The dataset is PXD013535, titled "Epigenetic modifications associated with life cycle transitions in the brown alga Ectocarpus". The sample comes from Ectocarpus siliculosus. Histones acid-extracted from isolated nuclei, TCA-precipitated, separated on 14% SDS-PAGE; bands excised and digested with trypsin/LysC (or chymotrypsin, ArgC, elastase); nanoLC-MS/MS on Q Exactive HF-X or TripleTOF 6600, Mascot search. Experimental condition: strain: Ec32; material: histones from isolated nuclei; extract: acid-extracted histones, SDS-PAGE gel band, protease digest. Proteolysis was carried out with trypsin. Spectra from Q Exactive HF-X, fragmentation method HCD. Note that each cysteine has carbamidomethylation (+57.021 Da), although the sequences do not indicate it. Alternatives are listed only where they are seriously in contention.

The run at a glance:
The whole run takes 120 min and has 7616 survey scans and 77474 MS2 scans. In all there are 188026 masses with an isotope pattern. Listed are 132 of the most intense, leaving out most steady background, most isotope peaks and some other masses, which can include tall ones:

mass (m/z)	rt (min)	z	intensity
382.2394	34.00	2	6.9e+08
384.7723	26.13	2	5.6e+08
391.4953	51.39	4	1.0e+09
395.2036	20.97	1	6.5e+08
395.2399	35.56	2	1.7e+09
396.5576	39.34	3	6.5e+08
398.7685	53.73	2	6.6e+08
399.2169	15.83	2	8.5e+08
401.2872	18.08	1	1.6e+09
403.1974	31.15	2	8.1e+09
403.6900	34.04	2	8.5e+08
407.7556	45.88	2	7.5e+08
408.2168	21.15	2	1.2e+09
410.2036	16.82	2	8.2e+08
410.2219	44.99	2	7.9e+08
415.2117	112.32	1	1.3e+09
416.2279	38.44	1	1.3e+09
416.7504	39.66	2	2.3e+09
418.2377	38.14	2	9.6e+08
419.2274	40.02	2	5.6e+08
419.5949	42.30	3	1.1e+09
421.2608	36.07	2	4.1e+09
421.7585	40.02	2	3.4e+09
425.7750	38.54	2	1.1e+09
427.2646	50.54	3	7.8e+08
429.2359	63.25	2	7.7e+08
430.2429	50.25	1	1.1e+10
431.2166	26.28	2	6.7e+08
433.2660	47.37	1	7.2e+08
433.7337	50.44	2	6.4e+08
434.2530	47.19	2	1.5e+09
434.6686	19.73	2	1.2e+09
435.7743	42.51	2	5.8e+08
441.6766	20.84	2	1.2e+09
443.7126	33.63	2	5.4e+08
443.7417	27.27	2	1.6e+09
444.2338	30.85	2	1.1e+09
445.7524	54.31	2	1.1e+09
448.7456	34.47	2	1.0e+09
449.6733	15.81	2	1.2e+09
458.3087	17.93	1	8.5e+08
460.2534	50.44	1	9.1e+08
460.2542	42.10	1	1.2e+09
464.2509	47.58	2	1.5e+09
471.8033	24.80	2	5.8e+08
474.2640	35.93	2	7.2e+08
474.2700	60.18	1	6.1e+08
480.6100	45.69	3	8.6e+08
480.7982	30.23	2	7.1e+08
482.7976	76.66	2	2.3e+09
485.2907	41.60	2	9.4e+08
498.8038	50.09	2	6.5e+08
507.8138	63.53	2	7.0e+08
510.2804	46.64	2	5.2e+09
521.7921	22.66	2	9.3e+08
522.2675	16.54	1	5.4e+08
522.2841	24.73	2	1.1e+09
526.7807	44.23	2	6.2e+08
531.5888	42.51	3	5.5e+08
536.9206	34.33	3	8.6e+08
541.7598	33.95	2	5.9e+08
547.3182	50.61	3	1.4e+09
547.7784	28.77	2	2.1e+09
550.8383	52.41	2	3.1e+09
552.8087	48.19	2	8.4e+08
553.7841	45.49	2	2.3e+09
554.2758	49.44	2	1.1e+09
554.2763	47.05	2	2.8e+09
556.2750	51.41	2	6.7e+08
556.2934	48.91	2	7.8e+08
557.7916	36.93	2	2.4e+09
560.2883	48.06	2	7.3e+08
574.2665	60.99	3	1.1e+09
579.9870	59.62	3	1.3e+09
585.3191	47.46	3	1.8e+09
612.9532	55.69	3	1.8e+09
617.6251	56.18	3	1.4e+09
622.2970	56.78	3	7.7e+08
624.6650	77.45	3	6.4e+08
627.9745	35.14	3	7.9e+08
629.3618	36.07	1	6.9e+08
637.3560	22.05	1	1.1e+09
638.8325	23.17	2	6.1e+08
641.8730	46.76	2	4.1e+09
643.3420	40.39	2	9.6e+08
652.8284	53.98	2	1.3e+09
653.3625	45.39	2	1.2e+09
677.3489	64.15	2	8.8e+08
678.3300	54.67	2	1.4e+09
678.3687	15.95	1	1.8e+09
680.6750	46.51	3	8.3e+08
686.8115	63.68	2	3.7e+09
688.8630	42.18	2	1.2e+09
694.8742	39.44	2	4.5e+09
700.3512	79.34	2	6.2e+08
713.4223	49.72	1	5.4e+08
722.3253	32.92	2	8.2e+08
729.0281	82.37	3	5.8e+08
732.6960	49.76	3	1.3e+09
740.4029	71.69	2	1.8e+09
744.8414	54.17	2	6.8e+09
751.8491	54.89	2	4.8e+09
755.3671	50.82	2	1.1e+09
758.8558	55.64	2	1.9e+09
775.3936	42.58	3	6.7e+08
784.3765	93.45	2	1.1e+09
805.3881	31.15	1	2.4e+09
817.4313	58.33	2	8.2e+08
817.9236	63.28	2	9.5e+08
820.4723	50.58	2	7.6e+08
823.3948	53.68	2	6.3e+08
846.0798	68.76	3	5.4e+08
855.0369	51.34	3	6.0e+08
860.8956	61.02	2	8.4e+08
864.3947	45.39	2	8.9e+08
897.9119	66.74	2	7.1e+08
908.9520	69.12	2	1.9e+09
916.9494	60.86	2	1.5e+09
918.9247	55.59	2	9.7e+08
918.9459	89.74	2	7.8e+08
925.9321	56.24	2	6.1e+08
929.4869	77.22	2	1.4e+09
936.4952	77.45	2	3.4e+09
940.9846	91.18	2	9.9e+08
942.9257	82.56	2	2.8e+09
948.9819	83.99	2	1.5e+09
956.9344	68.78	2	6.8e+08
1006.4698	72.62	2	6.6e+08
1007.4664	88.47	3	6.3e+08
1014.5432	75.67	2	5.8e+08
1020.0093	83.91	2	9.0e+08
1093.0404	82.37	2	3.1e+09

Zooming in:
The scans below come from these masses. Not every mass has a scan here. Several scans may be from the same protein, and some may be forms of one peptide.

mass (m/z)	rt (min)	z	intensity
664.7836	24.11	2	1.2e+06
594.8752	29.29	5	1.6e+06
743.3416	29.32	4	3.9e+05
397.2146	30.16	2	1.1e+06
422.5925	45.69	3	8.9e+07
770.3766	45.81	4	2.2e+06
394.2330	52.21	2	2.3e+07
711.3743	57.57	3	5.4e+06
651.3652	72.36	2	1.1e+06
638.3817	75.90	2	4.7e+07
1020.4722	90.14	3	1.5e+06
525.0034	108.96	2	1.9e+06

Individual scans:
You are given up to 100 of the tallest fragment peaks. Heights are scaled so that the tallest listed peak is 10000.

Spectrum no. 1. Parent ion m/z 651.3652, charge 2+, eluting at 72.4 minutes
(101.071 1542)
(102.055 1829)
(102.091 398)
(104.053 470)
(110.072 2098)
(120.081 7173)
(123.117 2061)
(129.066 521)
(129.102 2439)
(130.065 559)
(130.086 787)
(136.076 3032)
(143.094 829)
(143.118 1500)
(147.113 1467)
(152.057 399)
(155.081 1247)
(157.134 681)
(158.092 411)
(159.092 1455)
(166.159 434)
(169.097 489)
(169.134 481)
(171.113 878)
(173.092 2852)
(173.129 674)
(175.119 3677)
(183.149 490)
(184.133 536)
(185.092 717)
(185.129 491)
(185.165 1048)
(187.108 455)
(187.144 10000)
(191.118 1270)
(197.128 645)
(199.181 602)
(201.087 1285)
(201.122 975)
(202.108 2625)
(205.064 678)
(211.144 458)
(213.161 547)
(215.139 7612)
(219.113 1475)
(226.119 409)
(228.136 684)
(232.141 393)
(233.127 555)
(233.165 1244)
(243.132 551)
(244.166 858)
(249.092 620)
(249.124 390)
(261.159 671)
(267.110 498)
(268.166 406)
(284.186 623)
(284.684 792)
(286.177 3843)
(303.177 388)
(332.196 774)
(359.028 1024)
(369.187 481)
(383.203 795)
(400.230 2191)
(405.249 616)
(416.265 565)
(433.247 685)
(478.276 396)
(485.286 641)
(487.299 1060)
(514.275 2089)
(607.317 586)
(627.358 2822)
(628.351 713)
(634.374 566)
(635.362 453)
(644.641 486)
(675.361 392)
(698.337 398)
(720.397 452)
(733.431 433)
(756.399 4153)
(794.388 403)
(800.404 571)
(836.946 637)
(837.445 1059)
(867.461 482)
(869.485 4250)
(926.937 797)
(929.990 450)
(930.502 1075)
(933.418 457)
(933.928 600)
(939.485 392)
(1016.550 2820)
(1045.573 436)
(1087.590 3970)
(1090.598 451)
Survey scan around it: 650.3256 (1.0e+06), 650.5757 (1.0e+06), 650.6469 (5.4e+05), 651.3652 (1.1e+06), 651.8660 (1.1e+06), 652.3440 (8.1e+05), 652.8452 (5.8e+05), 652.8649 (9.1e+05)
Candidates, best first:
  TLAFLELNPQR, probability 0.99
Protein: PB1 domain-containing protein (Esi_0043_0114, D8LN68)
Peak labels: y1 = 175.12, y2 = 303.18, y3 = 400.23, y4 = 514.28, y5 = 627.36, y6 = 756.40, y7 = 869.49, y8 = 1016.55, y9 = 1087.59, b2 = 215.14, b3 = 286.18, b4 = 433.25, y1-17 = 158.09, y3-17 = 383.20, b2-18 = 197.13, b3-18 = 268.17, a2 = 187.14, a4 = 405.25, int. LA-28 = 157.13, int. LA = 185.13, int. AF-28 = 191.12, int. AF = 219.11, int. PQ = 226.12, int. LN = 228.14, int. FL-28 = 233.17, int. LE = 243.13, int. FL = 261.16, int. LAF = 332.20, immonium Q = 101.07, immonium E = 102.06, immonium F = 120.08

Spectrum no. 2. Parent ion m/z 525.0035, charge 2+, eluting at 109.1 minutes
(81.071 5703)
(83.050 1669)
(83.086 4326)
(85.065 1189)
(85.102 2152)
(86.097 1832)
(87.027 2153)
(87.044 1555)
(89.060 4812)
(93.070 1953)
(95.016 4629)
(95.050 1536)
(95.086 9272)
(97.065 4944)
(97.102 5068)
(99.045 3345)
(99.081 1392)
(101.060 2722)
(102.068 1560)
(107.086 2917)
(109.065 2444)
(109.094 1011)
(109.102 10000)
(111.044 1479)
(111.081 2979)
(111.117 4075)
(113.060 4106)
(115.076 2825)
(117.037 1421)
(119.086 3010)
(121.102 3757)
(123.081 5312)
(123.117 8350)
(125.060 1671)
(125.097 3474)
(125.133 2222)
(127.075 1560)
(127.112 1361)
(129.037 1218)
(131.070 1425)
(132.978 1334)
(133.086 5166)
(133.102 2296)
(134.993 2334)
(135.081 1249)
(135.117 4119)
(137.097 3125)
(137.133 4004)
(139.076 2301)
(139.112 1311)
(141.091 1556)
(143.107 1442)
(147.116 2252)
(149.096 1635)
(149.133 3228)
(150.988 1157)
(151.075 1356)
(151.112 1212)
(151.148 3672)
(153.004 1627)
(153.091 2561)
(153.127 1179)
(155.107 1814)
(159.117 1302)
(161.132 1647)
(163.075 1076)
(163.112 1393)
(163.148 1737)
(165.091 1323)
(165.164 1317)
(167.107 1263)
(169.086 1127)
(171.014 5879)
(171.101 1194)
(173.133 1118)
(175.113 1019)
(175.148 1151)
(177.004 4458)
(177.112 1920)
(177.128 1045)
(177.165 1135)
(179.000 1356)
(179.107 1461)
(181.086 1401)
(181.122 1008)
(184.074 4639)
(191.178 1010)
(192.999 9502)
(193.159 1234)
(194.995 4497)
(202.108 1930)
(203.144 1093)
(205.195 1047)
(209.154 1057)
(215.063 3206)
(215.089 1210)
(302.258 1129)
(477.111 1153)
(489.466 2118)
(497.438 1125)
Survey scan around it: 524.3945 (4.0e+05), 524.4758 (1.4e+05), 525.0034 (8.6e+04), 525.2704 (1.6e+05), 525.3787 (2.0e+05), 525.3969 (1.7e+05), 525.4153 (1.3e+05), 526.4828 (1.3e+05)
Candidates, best first: none found

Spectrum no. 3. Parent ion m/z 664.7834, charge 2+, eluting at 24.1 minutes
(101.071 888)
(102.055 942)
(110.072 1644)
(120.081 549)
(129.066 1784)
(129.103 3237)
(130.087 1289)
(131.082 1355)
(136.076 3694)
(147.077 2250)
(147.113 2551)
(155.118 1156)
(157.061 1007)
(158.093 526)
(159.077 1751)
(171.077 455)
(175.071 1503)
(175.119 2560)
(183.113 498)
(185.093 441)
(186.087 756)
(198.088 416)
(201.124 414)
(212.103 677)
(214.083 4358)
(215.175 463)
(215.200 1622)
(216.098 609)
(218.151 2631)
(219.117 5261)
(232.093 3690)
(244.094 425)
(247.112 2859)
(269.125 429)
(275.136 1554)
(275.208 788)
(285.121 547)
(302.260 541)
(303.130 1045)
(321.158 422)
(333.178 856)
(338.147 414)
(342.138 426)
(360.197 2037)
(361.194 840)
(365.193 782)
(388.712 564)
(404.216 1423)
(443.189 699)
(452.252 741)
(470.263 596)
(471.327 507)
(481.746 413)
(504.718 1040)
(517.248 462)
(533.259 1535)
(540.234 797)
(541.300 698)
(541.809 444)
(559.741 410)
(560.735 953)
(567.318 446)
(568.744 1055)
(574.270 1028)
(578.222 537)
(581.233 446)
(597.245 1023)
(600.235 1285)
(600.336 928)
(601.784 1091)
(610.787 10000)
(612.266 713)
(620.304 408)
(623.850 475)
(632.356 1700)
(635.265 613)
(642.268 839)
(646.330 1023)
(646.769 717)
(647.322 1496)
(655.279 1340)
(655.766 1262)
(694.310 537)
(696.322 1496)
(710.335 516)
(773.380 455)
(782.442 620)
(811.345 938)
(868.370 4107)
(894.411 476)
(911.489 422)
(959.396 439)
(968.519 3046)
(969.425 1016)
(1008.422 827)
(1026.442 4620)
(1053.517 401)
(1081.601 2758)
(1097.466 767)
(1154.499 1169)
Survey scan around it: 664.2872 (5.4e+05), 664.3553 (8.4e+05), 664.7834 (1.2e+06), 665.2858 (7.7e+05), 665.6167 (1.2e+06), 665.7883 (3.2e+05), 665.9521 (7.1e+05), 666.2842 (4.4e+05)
Candidates, best first:
  SSGAGTGDYEADAK, probability 0.99
Protein: Co-chaperone grpE family protein (Esi_0074_0089, D8LSM3)
Peak labels: y1 = 147.11, y2 = 218.15, y3 = 333.18, y4 = 404.22, y5 = 533.26, y6 = 696.32, y7 = 811.35, y8 = 868.37, y9 = 969.43, y10 = 1026.44, y12 = 1154.50, b2 = 175.07, b3 = 232.09, b4 = 303.13, y1-18 = 129.10, y1-17 = 130.09, y2-17 = 201.12, y10-18 = 1008.42, y10-18^2 = 504.72, y11-18^2 = 540.23, y12-18^2 = 568.74, y13-18^2 = 612.27, b2-18 = 157.06, b3-18 = 214.08, b4-18 = 285.12, b5-18 = 342.14, b6-18 = 443.19, a2 = 147.08, a4 = 275.14, int. GAG = 186.09, int. SGA-18 = 198.09, int. SGA = 216.10, immonium E = 102.06, immonium Y = 136.08

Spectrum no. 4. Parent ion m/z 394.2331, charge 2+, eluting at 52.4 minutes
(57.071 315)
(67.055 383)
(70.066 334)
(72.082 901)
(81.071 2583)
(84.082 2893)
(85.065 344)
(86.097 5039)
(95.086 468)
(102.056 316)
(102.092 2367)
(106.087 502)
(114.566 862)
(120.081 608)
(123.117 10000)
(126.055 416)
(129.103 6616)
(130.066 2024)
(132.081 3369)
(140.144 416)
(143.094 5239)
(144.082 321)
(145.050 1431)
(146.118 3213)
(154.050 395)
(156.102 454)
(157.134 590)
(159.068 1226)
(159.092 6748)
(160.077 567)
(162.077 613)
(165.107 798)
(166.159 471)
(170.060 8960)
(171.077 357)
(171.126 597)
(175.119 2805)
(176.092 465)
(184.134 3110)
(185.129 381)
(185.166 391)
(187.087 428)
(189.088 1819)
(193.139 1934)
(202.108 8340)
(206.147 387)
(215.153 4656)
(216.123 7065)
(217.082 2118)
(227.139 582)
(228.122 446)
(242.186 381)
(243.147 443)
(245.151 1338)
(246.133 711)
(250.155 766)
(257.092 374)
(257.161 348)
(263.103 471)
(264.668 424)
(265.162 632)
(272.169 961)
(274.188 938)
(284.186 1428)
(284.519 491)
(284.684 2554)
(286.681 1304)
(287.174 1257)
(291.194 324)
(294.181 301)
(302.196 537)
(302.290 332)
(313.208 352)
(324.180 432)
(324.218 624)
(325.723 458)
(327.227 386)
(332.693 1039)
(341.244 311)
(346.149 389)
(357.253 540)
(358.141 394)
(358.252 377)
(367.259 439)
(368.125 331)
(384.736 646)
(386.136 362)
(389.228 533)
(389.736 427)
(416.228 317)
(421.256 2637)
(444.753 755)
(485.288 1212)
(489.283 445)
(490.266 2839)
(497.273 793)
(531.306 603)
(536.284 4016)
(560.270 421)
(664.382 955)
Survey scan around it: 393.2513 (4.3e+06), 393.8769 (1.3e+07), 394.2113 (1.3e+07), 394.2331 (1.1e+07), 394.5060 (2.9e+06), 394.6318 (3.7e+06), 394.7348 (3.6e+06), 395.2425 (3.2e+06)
Candidates, best first: none found

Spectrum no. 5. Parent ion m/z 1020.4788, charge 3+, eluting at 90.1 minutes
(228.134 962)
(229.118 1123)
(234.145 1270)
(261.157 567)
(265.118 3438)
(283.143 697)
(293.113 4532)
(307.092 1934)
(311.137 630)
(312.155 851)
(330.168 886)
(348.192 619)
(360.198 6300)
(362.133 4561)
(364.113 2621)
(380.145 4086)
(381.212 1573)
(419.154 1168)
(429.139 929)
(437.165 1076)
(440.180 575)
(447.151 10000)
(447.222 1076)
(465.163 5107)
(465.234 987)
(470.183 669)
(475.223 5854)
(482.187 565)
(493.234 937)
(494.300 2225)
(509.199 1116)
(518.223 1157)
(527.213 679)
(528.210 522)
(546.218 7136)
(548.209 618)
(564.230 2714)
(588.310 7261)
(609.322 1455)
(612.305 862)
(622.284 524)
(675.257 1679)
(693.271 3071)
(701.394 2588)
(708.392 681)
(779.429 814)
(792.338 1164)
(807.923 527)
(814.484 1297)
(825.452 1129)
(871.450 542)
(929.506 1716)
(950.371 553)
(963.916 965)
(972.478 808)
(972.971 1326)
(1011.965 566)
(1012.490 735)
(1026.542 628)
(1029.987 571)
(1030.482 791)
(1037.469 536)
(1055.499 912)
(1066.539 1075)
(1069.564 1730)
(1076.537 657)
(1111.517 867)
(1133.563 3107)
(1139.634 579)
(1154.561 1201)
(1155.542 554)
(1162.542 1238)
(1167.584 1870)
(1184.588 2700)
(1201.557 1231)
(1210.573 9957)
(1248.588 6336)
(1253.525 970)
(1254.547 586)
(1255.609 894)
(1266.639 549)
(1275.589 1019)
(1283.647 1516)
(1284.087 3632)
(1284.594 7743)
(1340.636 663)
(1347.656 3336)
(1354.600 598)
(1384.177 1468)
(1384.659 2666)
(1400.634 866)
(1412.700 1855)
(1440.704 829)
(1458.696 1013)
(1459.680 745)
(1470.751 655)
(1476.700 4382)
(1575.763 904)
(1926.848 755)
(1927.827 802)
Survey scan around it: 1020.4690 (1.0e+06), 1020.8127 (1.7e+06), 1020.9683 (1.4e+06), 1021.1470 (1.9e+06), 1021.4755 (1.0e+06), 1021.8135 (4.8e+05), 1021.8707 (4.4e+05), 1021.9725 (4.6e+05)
Candidates, best first:
  YESIFPTYDSDRDGFVTGTEAVDLFSK, probability 0.99
Protein: Calmodulin (Esi_0073_0092, D7G6C5)
Peak labels: y2 = 234.15, y3 = 381.21, y4 = 494.30, y5 = 609.32, y6 = 708.39, y7 = 779.43, y10 = 1066.54, y11 = 1167.58, y12 = 1266.64, y14 = 1470.75, y16^2 = 871.45, y18^2 = 972.48, y19^2 = 1029.99, y20^2 = 1111.52, y22^2 = 1210.57, y23^2 = 1284.09, y24^2 = 1340.64, y25^2 = 1384.18, b2 = 293.11, b3 = 380.15, b4 = 493.23, y22-18^2 = 1201.56, y23-17^2 = 1275.59, b3-18 = 362.13, b4-18 = 475.22, b5-18 = 622.28, a2 = 265.12, a4 = 465.23, int. ESI-18 = 312.16, int. ESI = 330.17, int. SIF = 348.19, int. PTYDS = 564.23, y19^2 iso1 = 1030.48, y23^2 iso1 = 1284.59

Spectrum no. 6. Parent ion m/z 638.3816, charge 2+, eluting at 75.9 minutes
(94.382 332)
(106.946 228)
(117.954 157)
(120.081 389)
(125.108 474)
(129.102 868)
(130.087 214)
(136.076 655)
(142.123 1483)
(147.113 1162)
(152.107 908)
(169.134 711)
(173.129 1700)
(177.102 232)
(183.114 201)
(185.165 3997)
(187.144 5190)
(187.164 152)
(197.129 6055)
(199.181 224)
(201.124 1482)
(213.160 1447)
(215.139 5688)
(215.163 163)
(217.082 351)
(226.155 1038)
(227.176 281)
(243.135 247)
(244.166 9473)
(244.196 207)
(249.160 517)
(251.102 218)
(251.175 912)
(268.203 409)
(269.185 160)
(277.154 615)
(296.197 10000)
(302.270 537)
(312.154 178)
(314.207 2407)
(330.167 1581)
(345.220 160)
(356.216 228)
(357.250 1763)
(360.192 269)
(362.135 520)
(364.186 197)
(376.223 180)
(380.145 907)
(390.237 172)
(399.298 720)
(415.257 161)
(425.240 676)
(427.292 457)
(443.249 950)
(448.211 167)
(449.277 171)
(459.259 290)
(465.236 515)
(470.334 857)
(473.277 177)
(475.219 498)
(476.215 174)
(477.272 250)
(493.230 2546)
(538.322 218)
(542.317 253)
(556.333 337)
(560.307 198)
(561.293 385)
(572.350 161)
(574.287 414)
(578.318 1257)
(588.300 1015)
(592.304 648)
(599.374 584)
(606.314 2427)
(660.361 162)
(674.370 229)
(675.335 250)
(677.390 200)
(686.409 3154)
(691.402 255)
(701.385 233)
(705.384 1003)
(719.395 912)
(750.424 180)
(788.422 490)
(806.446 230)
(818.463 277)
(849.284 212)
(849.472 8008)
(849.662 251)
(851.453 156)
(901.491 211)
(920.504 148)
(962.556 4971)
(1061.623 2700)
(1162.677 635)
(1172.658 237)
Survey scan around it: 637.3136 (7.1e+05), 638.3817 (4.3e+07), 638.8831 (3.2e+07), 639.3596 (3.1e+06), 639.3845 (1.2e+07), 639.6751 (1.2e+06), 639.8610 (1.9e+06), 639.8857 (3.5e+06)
Candidates, best first:
  LTVIYSELLPK, probability 0.99
Protein: Uncharacterized protein (Esi_0062_0090, D8LR53)
Peak labels: y1 = 147.11, y2 = 244.17, y3 = 357.25, y4 = 470.33, y5 = 599.37, y6 = 686.41, y7 = 849.47, y7^2 = 425.24, y8 = 962.56, y9 = 1061.62, y10 = 1162.68, b2 = 215.14, b3 = 314.21, b4 = 427.29, b6 = 677.39, y1-18 = 129.10, y1-17 = 130.09, y2-18 = 226.16, b2-18 = 197.13, b3-18 = 296.20, b5-18 = 572.35, b7-18 = 788.42, a2 = 187.14, a4 = 399.30, int. TV-28 = 173.13, int. TV-18 = 183.11, int. VI-28 = 185.17, int. LL-28 = 199.18, int. TV = 201.12, int. VI = 213.16, int. SE = 217.08, int. LL = 227.18, int. EL = 243.14, int. IY-28 = 249.16, int. YS = 251.10, int. IY = 277.15, int. SEL-18 = 312.15, int. SEL = 330.17, int. ELL = 356.22, int. YSE-18 = 362.14, int. IYS = 364.19, int. VIY = 376.22, int. YSE = 380.15, int. SELL = 443.25, int. TVIY = 477.27, int. IYSE = 493.23, immonium Y = 136.08

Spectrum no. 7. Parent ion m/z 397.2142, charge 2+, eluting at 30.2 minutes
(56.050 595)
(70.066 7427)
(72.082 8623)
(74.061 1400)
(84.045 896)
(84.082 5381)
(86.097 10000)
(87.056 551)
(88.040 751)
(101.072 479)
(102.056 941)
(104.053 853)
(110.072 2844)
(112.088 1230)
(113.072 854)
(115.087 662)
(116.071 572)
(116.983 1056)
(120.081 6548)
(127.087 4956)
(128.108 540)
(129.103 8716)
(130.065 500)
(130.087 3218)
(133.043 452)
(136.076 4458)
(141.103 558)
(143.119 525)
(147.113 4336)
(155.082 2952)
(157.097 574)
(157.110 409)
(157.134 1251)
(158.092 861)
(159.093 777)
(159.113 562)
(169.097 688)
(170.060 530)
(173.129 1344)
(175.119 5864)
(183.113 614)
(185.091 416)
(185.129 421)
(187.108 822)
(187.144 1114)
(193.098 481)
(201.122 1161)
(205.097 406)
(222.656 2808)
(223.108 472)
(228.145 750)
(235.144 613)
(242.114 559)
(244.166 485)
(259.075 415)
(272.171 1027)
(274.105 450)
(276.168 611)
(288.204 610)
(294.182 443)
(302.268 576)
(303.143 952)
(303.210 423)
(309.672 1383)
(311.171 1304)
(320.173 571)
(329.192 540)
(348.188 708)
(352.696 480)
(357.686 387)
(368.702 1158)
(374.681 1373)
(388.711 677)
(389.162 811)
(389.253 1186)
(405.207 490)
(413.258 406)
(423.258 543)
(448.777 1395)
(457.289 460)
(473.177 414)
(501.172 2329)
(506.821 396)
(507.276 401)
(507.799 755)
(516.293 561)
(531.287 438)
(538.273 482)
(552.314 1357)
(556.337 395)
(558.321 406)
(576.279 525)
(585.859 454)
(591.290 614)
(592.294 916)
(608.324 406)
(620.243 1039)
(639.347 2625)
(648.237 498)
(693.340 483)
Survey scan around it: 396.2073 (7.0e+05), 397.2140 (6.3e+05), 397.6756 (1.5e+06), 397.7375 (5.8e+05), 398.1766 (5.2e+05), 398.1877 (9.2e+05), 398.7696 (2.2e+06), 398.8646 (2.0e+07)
Candidates, best first:
  GPSYTLR, probability 0.99
Protein: WD-40 repeat protein (Esi_0000_0308, D8LB83)
Peak labels: y1 = 175.12, y2 = 288.20, y3 = 389.25, y4 = 552.31, y5 = 639.35, y6^2 = 368.70, b2 = 155.08, b3 = 242.11, y1-18 = 157.11, y1-17 = 158.09, y5-18^2 = 311.17, a2 = 127.09, immonium P = 70.07, immonium T = 74.06, immonium L/I = 86.10, immonium R-17 = 112.09, immonium Y = 136.08

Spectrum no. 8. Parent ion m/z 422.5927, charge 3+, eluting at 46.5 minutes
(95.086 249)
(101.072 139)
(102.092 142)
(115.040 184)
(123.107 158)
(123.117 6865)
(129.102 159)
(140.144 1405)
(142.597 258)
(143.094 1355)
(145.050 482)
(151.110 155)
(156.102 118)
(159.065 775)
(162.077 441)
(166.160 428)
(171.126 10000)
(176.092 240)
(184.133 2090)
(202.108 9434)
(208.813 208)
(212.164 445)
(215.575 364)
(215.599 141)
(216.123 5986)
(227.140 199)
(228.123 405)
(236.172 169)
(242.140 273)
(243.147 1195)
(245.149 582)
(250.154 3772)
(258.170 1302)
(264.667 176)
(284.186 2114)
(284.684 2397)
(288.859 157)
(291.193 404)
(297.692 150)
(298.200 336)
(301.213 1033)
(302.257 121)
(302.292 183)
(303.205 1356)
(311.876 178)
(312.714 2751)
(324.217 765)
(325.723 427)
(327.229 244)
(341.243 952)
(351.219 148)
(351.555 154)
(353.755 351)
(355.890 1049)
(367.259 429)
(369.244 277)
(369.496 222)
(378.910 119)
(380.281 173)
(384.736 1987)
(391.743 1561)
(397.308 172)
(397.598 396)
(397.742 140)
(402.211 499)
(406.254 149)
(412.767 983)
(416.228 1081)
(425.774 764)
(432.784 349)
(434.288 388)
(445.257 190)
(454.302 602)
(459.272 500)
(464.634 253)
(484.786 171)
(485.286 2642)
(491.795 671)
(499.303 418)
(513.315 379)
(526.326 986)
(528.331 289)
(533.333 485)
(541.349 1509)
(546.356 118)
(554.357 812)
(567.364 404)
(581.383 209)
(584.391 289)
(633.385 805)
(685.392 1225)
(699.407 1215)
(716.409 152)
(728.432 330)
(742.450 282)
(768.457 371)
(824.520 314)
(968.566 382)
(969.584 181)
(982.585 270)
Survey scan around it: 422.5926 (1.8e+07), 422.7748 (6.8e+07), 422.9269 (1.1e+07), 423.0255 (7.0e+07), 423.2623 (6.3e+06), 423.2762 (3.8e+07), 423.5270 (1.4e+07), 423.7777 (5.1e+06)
Candidates, best first: no confident match

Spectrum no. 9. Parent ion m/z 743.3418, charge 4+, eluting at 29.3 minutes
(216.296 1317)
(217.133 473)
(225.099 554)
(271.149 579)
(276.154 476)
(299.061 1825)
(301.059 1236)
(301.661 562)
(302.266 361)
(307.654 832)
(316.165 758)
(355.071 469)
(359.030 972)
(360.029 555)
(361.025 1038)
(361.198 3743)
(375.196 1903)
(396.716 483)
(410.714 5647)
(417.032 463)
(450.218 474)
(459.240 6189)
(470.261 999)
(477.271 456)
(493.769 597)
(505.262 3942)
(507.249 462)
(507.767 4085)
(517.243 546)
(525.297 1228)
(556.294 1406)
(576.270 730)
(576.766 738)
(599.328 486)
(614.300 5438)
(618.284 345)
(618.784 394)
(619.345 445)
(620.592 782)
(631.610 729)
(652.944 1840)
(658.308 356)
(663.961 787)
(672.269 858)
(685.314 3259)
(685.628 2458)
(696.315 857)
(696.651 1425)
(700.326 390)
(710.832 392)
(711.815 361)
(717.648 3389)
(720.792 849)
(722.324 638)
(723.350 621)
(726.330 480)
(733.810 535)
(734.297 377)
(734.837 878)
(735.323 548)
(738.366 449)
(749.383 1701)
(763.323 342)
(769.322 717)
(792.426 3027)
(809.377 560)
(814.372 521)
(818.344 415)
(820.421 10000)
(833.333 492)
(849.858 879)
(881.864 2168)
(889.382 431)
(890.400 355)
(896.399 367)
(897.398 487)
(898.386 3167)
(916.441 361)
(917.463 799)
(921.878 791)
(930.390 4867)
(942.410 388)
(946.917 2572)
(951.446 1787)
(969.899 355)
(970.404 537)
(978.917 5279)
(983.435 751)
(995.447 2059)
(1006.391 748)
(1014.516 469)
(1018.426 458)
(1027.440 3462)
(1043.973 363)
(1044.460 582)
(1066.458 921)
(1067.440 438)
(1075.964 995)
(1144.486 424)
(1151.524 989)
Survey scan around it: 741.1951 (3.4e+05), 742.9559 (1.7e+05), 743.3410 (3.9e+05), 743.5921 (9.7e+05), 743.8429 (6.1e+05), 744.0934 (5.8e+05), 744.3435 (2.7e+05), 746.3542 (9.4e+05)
Candidates, best first:
  GGRPHPFAPPPPPAHM(+15.99)EDDHEAPGGGGGGR, probability 0.99
Protein: PB1 domain-containing protein (Esi_0043_0114, D8LN68)
Peak labels: y7 = 517.24, y8 = 614.30, y8^2 = 307.65, y10 = 814.37, y11 = 951.45, y12 = 1066.46, y17^2 = 833.33, y18^2 = 881.86, y19^2 = 930.39, y19^3 = 620.59, y20^2 = 978.92, y20^3 = 652.94, y21^2 = 1027.44, y22^2 = 1075.96, y22^3 = 717.65, b3 = 271.15, b5 = 505.26, b6^2 = 301.66, b7 = 749.38, b7^2 = 375.20, b8 = 820.42, b8^2 = 410.71, b9 = 917.46, b9^2 = 459.24, b10 = 1014.52, b10^2 = 507.77, b11^2 = 556.29, y18-64^2 = 849.86, y19-64^2 = 898.39, y19-17^2 = 921.88, y20-64^2 = 946.92, y20-18^2 = 969.90, y20-17^2 = 970.40, y21-64^2 = 995.45, y21-18^2 = 1018.43, y22-64^2 = 1043.97, y22-17^2 = 1067.44, a5 = 477.27, a8 = 792.43, int. PFA = 316.17

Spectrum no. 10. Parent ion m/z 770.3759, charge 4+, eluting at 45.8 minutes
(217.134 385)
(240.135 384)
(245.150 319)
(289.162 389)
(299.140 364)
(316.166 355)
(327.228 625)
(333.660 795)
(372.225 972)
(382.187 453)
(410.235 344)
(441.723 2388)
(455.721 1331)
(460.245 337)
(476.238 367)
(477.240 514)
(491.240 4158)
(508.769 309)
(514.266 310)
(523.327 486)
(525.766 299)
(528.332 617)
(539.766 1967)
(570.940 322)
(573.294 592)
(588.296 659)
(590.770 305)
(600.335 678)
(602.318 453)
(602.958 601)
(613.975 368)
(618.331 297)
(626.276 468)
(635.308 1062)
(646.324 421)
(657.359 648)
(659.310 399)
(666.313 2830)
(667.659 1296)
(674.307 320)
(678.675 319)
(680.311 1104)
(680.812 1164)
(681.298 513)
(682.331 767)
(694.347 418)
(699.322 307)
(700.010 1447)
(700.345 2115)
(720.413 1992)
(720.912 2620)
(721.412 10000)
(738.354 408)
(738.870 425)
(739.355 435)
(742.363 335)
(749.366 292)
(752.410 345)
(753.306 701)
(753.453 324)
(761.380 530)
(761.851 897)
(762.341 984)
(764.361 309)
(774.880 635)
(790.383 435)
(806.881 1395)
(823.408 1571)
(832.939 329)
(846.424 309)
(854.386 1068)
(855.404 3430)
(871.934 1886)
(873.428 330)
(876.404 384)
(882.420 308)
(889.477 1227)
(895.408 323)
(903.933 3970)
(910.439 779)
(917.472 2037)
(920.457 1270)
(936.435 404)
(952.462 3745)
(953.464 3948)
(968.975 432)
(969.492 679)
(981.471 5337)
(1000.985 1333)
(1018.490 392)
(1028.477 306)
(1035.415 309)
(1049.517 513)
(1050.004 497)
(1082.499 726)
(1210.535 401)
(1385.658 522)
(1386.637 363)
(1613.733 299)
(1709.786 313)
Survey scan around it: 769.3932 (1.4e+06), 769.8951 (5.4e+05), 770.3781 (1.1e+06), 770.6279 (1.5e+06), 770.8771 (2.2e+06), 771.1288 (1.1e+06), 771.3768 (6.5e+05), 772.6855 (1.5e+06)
Candidates, best first:
  M(+15.99)AGRPHPFAPPPPPPPAHQEVGDAM(+15.99)FAAR, probability 0.99
Protein: PB1 domain-containing protein (Esi_0043_0114, D8LN68)
Peak labels: y6 = 682.33, y8 = 854.39, y10 = 1082.50, y12^2 = 674.31, y15^2 = 806.88, y16^2 = 855.40, y17^2 = 903.93, y17^3 = 602.96, y18^2 = 952.46, y18^3 = 635.31, y19^2 = 1000.99, y19^3 = 667.66, y20^2 = 1049.52, y20^3 = 700.01, b6 = 666.31, b6^2 = 333.66, b7^2 = 382.19, b8 = 910.44, b8^2 = 455.72, b9 = 981.47, b9^2 = 491.24, b10^2 = 539.77, b11^2 = 588.30, b22^3 = 761.38, b24^3 = 823.41, y6-64 = 618.33, y8-64 = 790.38, y10-64 = 1018.49, y15-64^2 = 774.88, y17-64^2 = 871.93, y18-64^2 = 920.46, b6-64 = 602.32, b9-64 = 917.47, int. PFA = 316.17, y20^3 iso1 = 700.35

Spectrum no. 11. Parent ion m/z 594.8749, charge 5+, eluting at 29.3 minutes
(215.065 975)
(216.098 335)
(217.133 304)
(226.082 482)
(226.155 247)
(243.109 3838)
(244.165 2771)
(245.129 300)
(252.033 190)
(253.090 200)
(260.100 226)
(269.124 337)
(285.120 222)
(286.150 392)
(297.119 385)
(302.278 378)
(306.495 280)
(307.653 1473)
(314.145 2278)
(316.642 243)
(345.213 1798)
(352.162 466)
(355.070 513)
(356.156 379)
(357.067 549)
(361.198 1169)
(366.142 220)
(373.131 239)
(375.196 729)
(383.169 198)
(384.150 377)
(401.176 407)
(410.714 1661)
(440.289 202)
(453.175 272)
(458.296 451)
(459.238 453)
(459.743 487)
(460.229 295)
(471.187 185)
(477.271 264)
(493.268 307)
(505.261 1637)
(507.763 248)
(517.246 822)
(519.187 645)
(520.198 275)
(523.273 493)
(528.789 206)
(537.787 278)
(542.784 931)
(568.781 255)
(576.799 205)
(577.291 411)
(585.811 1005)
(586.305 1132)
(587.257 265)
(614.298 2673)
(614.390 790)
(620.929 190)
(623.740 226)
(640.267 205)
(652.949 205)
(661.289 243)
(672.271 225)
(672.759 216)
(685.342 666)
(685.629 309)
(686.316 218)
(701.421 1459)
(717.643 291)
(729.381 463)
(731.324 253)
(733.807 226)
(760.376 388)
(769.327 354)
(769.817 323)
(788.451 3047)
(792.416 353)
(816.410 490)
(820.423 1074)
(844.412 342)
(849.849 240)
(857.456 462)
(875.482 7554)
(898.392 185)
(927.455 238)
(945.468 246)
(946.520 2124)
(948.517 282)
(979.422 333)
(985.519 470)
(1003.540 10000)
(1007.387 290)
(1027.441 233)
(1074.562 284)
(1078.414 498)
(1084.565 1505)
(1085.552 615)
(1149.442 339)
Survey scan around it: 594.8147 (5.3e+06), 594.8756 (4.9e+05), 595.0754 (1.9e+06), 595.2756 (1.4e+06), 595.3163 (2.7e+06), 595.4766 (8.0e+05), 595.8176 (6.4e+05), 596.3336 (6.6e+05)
Same neutral mass as scan 9, at another charge and at about the same time. The peaks in common include scan 9's b9^2, b10^2, y7, y8, y8^2, y20^3, y21^2 and y22^3.
Candidates, best first:
  GGRPHPFAPPPPPAHM(+15.99)EDDHEAPGGGGGGR, probability 0.90
Protein: PB1 domain-containing protein (Esi_0043_0114, D8LN68)
Peak labels: y6 = 460.23, y7 = 517.25, y8 = 614.30, y8^2 = 307.65, y9 = 685.34, y12^3 = 356.16, y20^3 = 652.95, y21^2 = 1027.44, y22^3 = 717.64, b5 = 505.26, b7^2 = 375.20, b8 = 820.42, b8^2 = 410.71, b9^2 = 459.24, b9^3 = 306.50, b10^2 = 507.76, b9^2 iso1 = 459.74
Probably co-isolated: NAGASSSGVLTPK (2+, m/z 594.81): b3 = 243.11, y2 = 244.17, b4 = 314.15, y3 = 345.21, b5 = 401.18, y4 = 458.30, y6 = 614.39, y7 = 701.42, y8 = 788.45, b10 = 844.41, y9 = 875.48, b11 = 945.47, y10 = 946.52, y11 = 1003.54

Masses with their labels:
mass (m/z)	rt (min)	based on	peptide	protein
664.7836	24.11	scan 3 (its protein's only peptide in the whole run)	SSGAGTGDYEADAK	Co-chaperone grpE family protein (D8LSM3) (rests on one peptide)
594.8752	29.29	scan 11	GGRPHPFAPPPPPAHM(+15.99)EDDHEAPGGGGGGR	PB1 domain-containing protein (D8LN68)
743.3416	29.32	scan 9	GGRPHPFAPPPPPAHM(+15.99)EDDHEAPGGGGGGR	PB1 domain-containing protein (D8LN68)
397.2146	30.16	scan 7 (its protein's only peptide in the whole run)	GPSYTLR	WD-40 repeat protein (D8LB83) (rests on one peptide)
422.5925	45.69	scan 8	unlabelled	-
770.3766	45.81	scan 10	M(+15.99)AGRPHPFAPPPPPPPAHQEVGDAM(+15.99)FAAR	PB1 domain-containing protein (D8LN68)
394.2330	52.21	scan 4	unlabelled	-
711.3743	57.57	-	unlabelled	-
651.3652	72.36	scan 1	TLAFLELNPQR	PB1 domain-containing protein (D8LN68)
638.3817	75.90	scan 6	LTVIYSELLPK	Uncharacterized protein (D8LR53)
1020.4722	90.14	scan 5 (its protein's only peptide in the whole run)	YESIFPTYDSDRDGFVTGTEAVDLFSK	Calmodulin (D7G6C5) (rests on one peptide)
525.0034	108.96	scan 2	unlabelled	-

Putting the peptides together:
- Scans 1, 9, 10 and 11: 3 peptides of PB1 domain-containing protein (Esi_0043_0114, D8LN68). These scans cover residues 132-142, 321-349 and 395-424 of its 495 residues.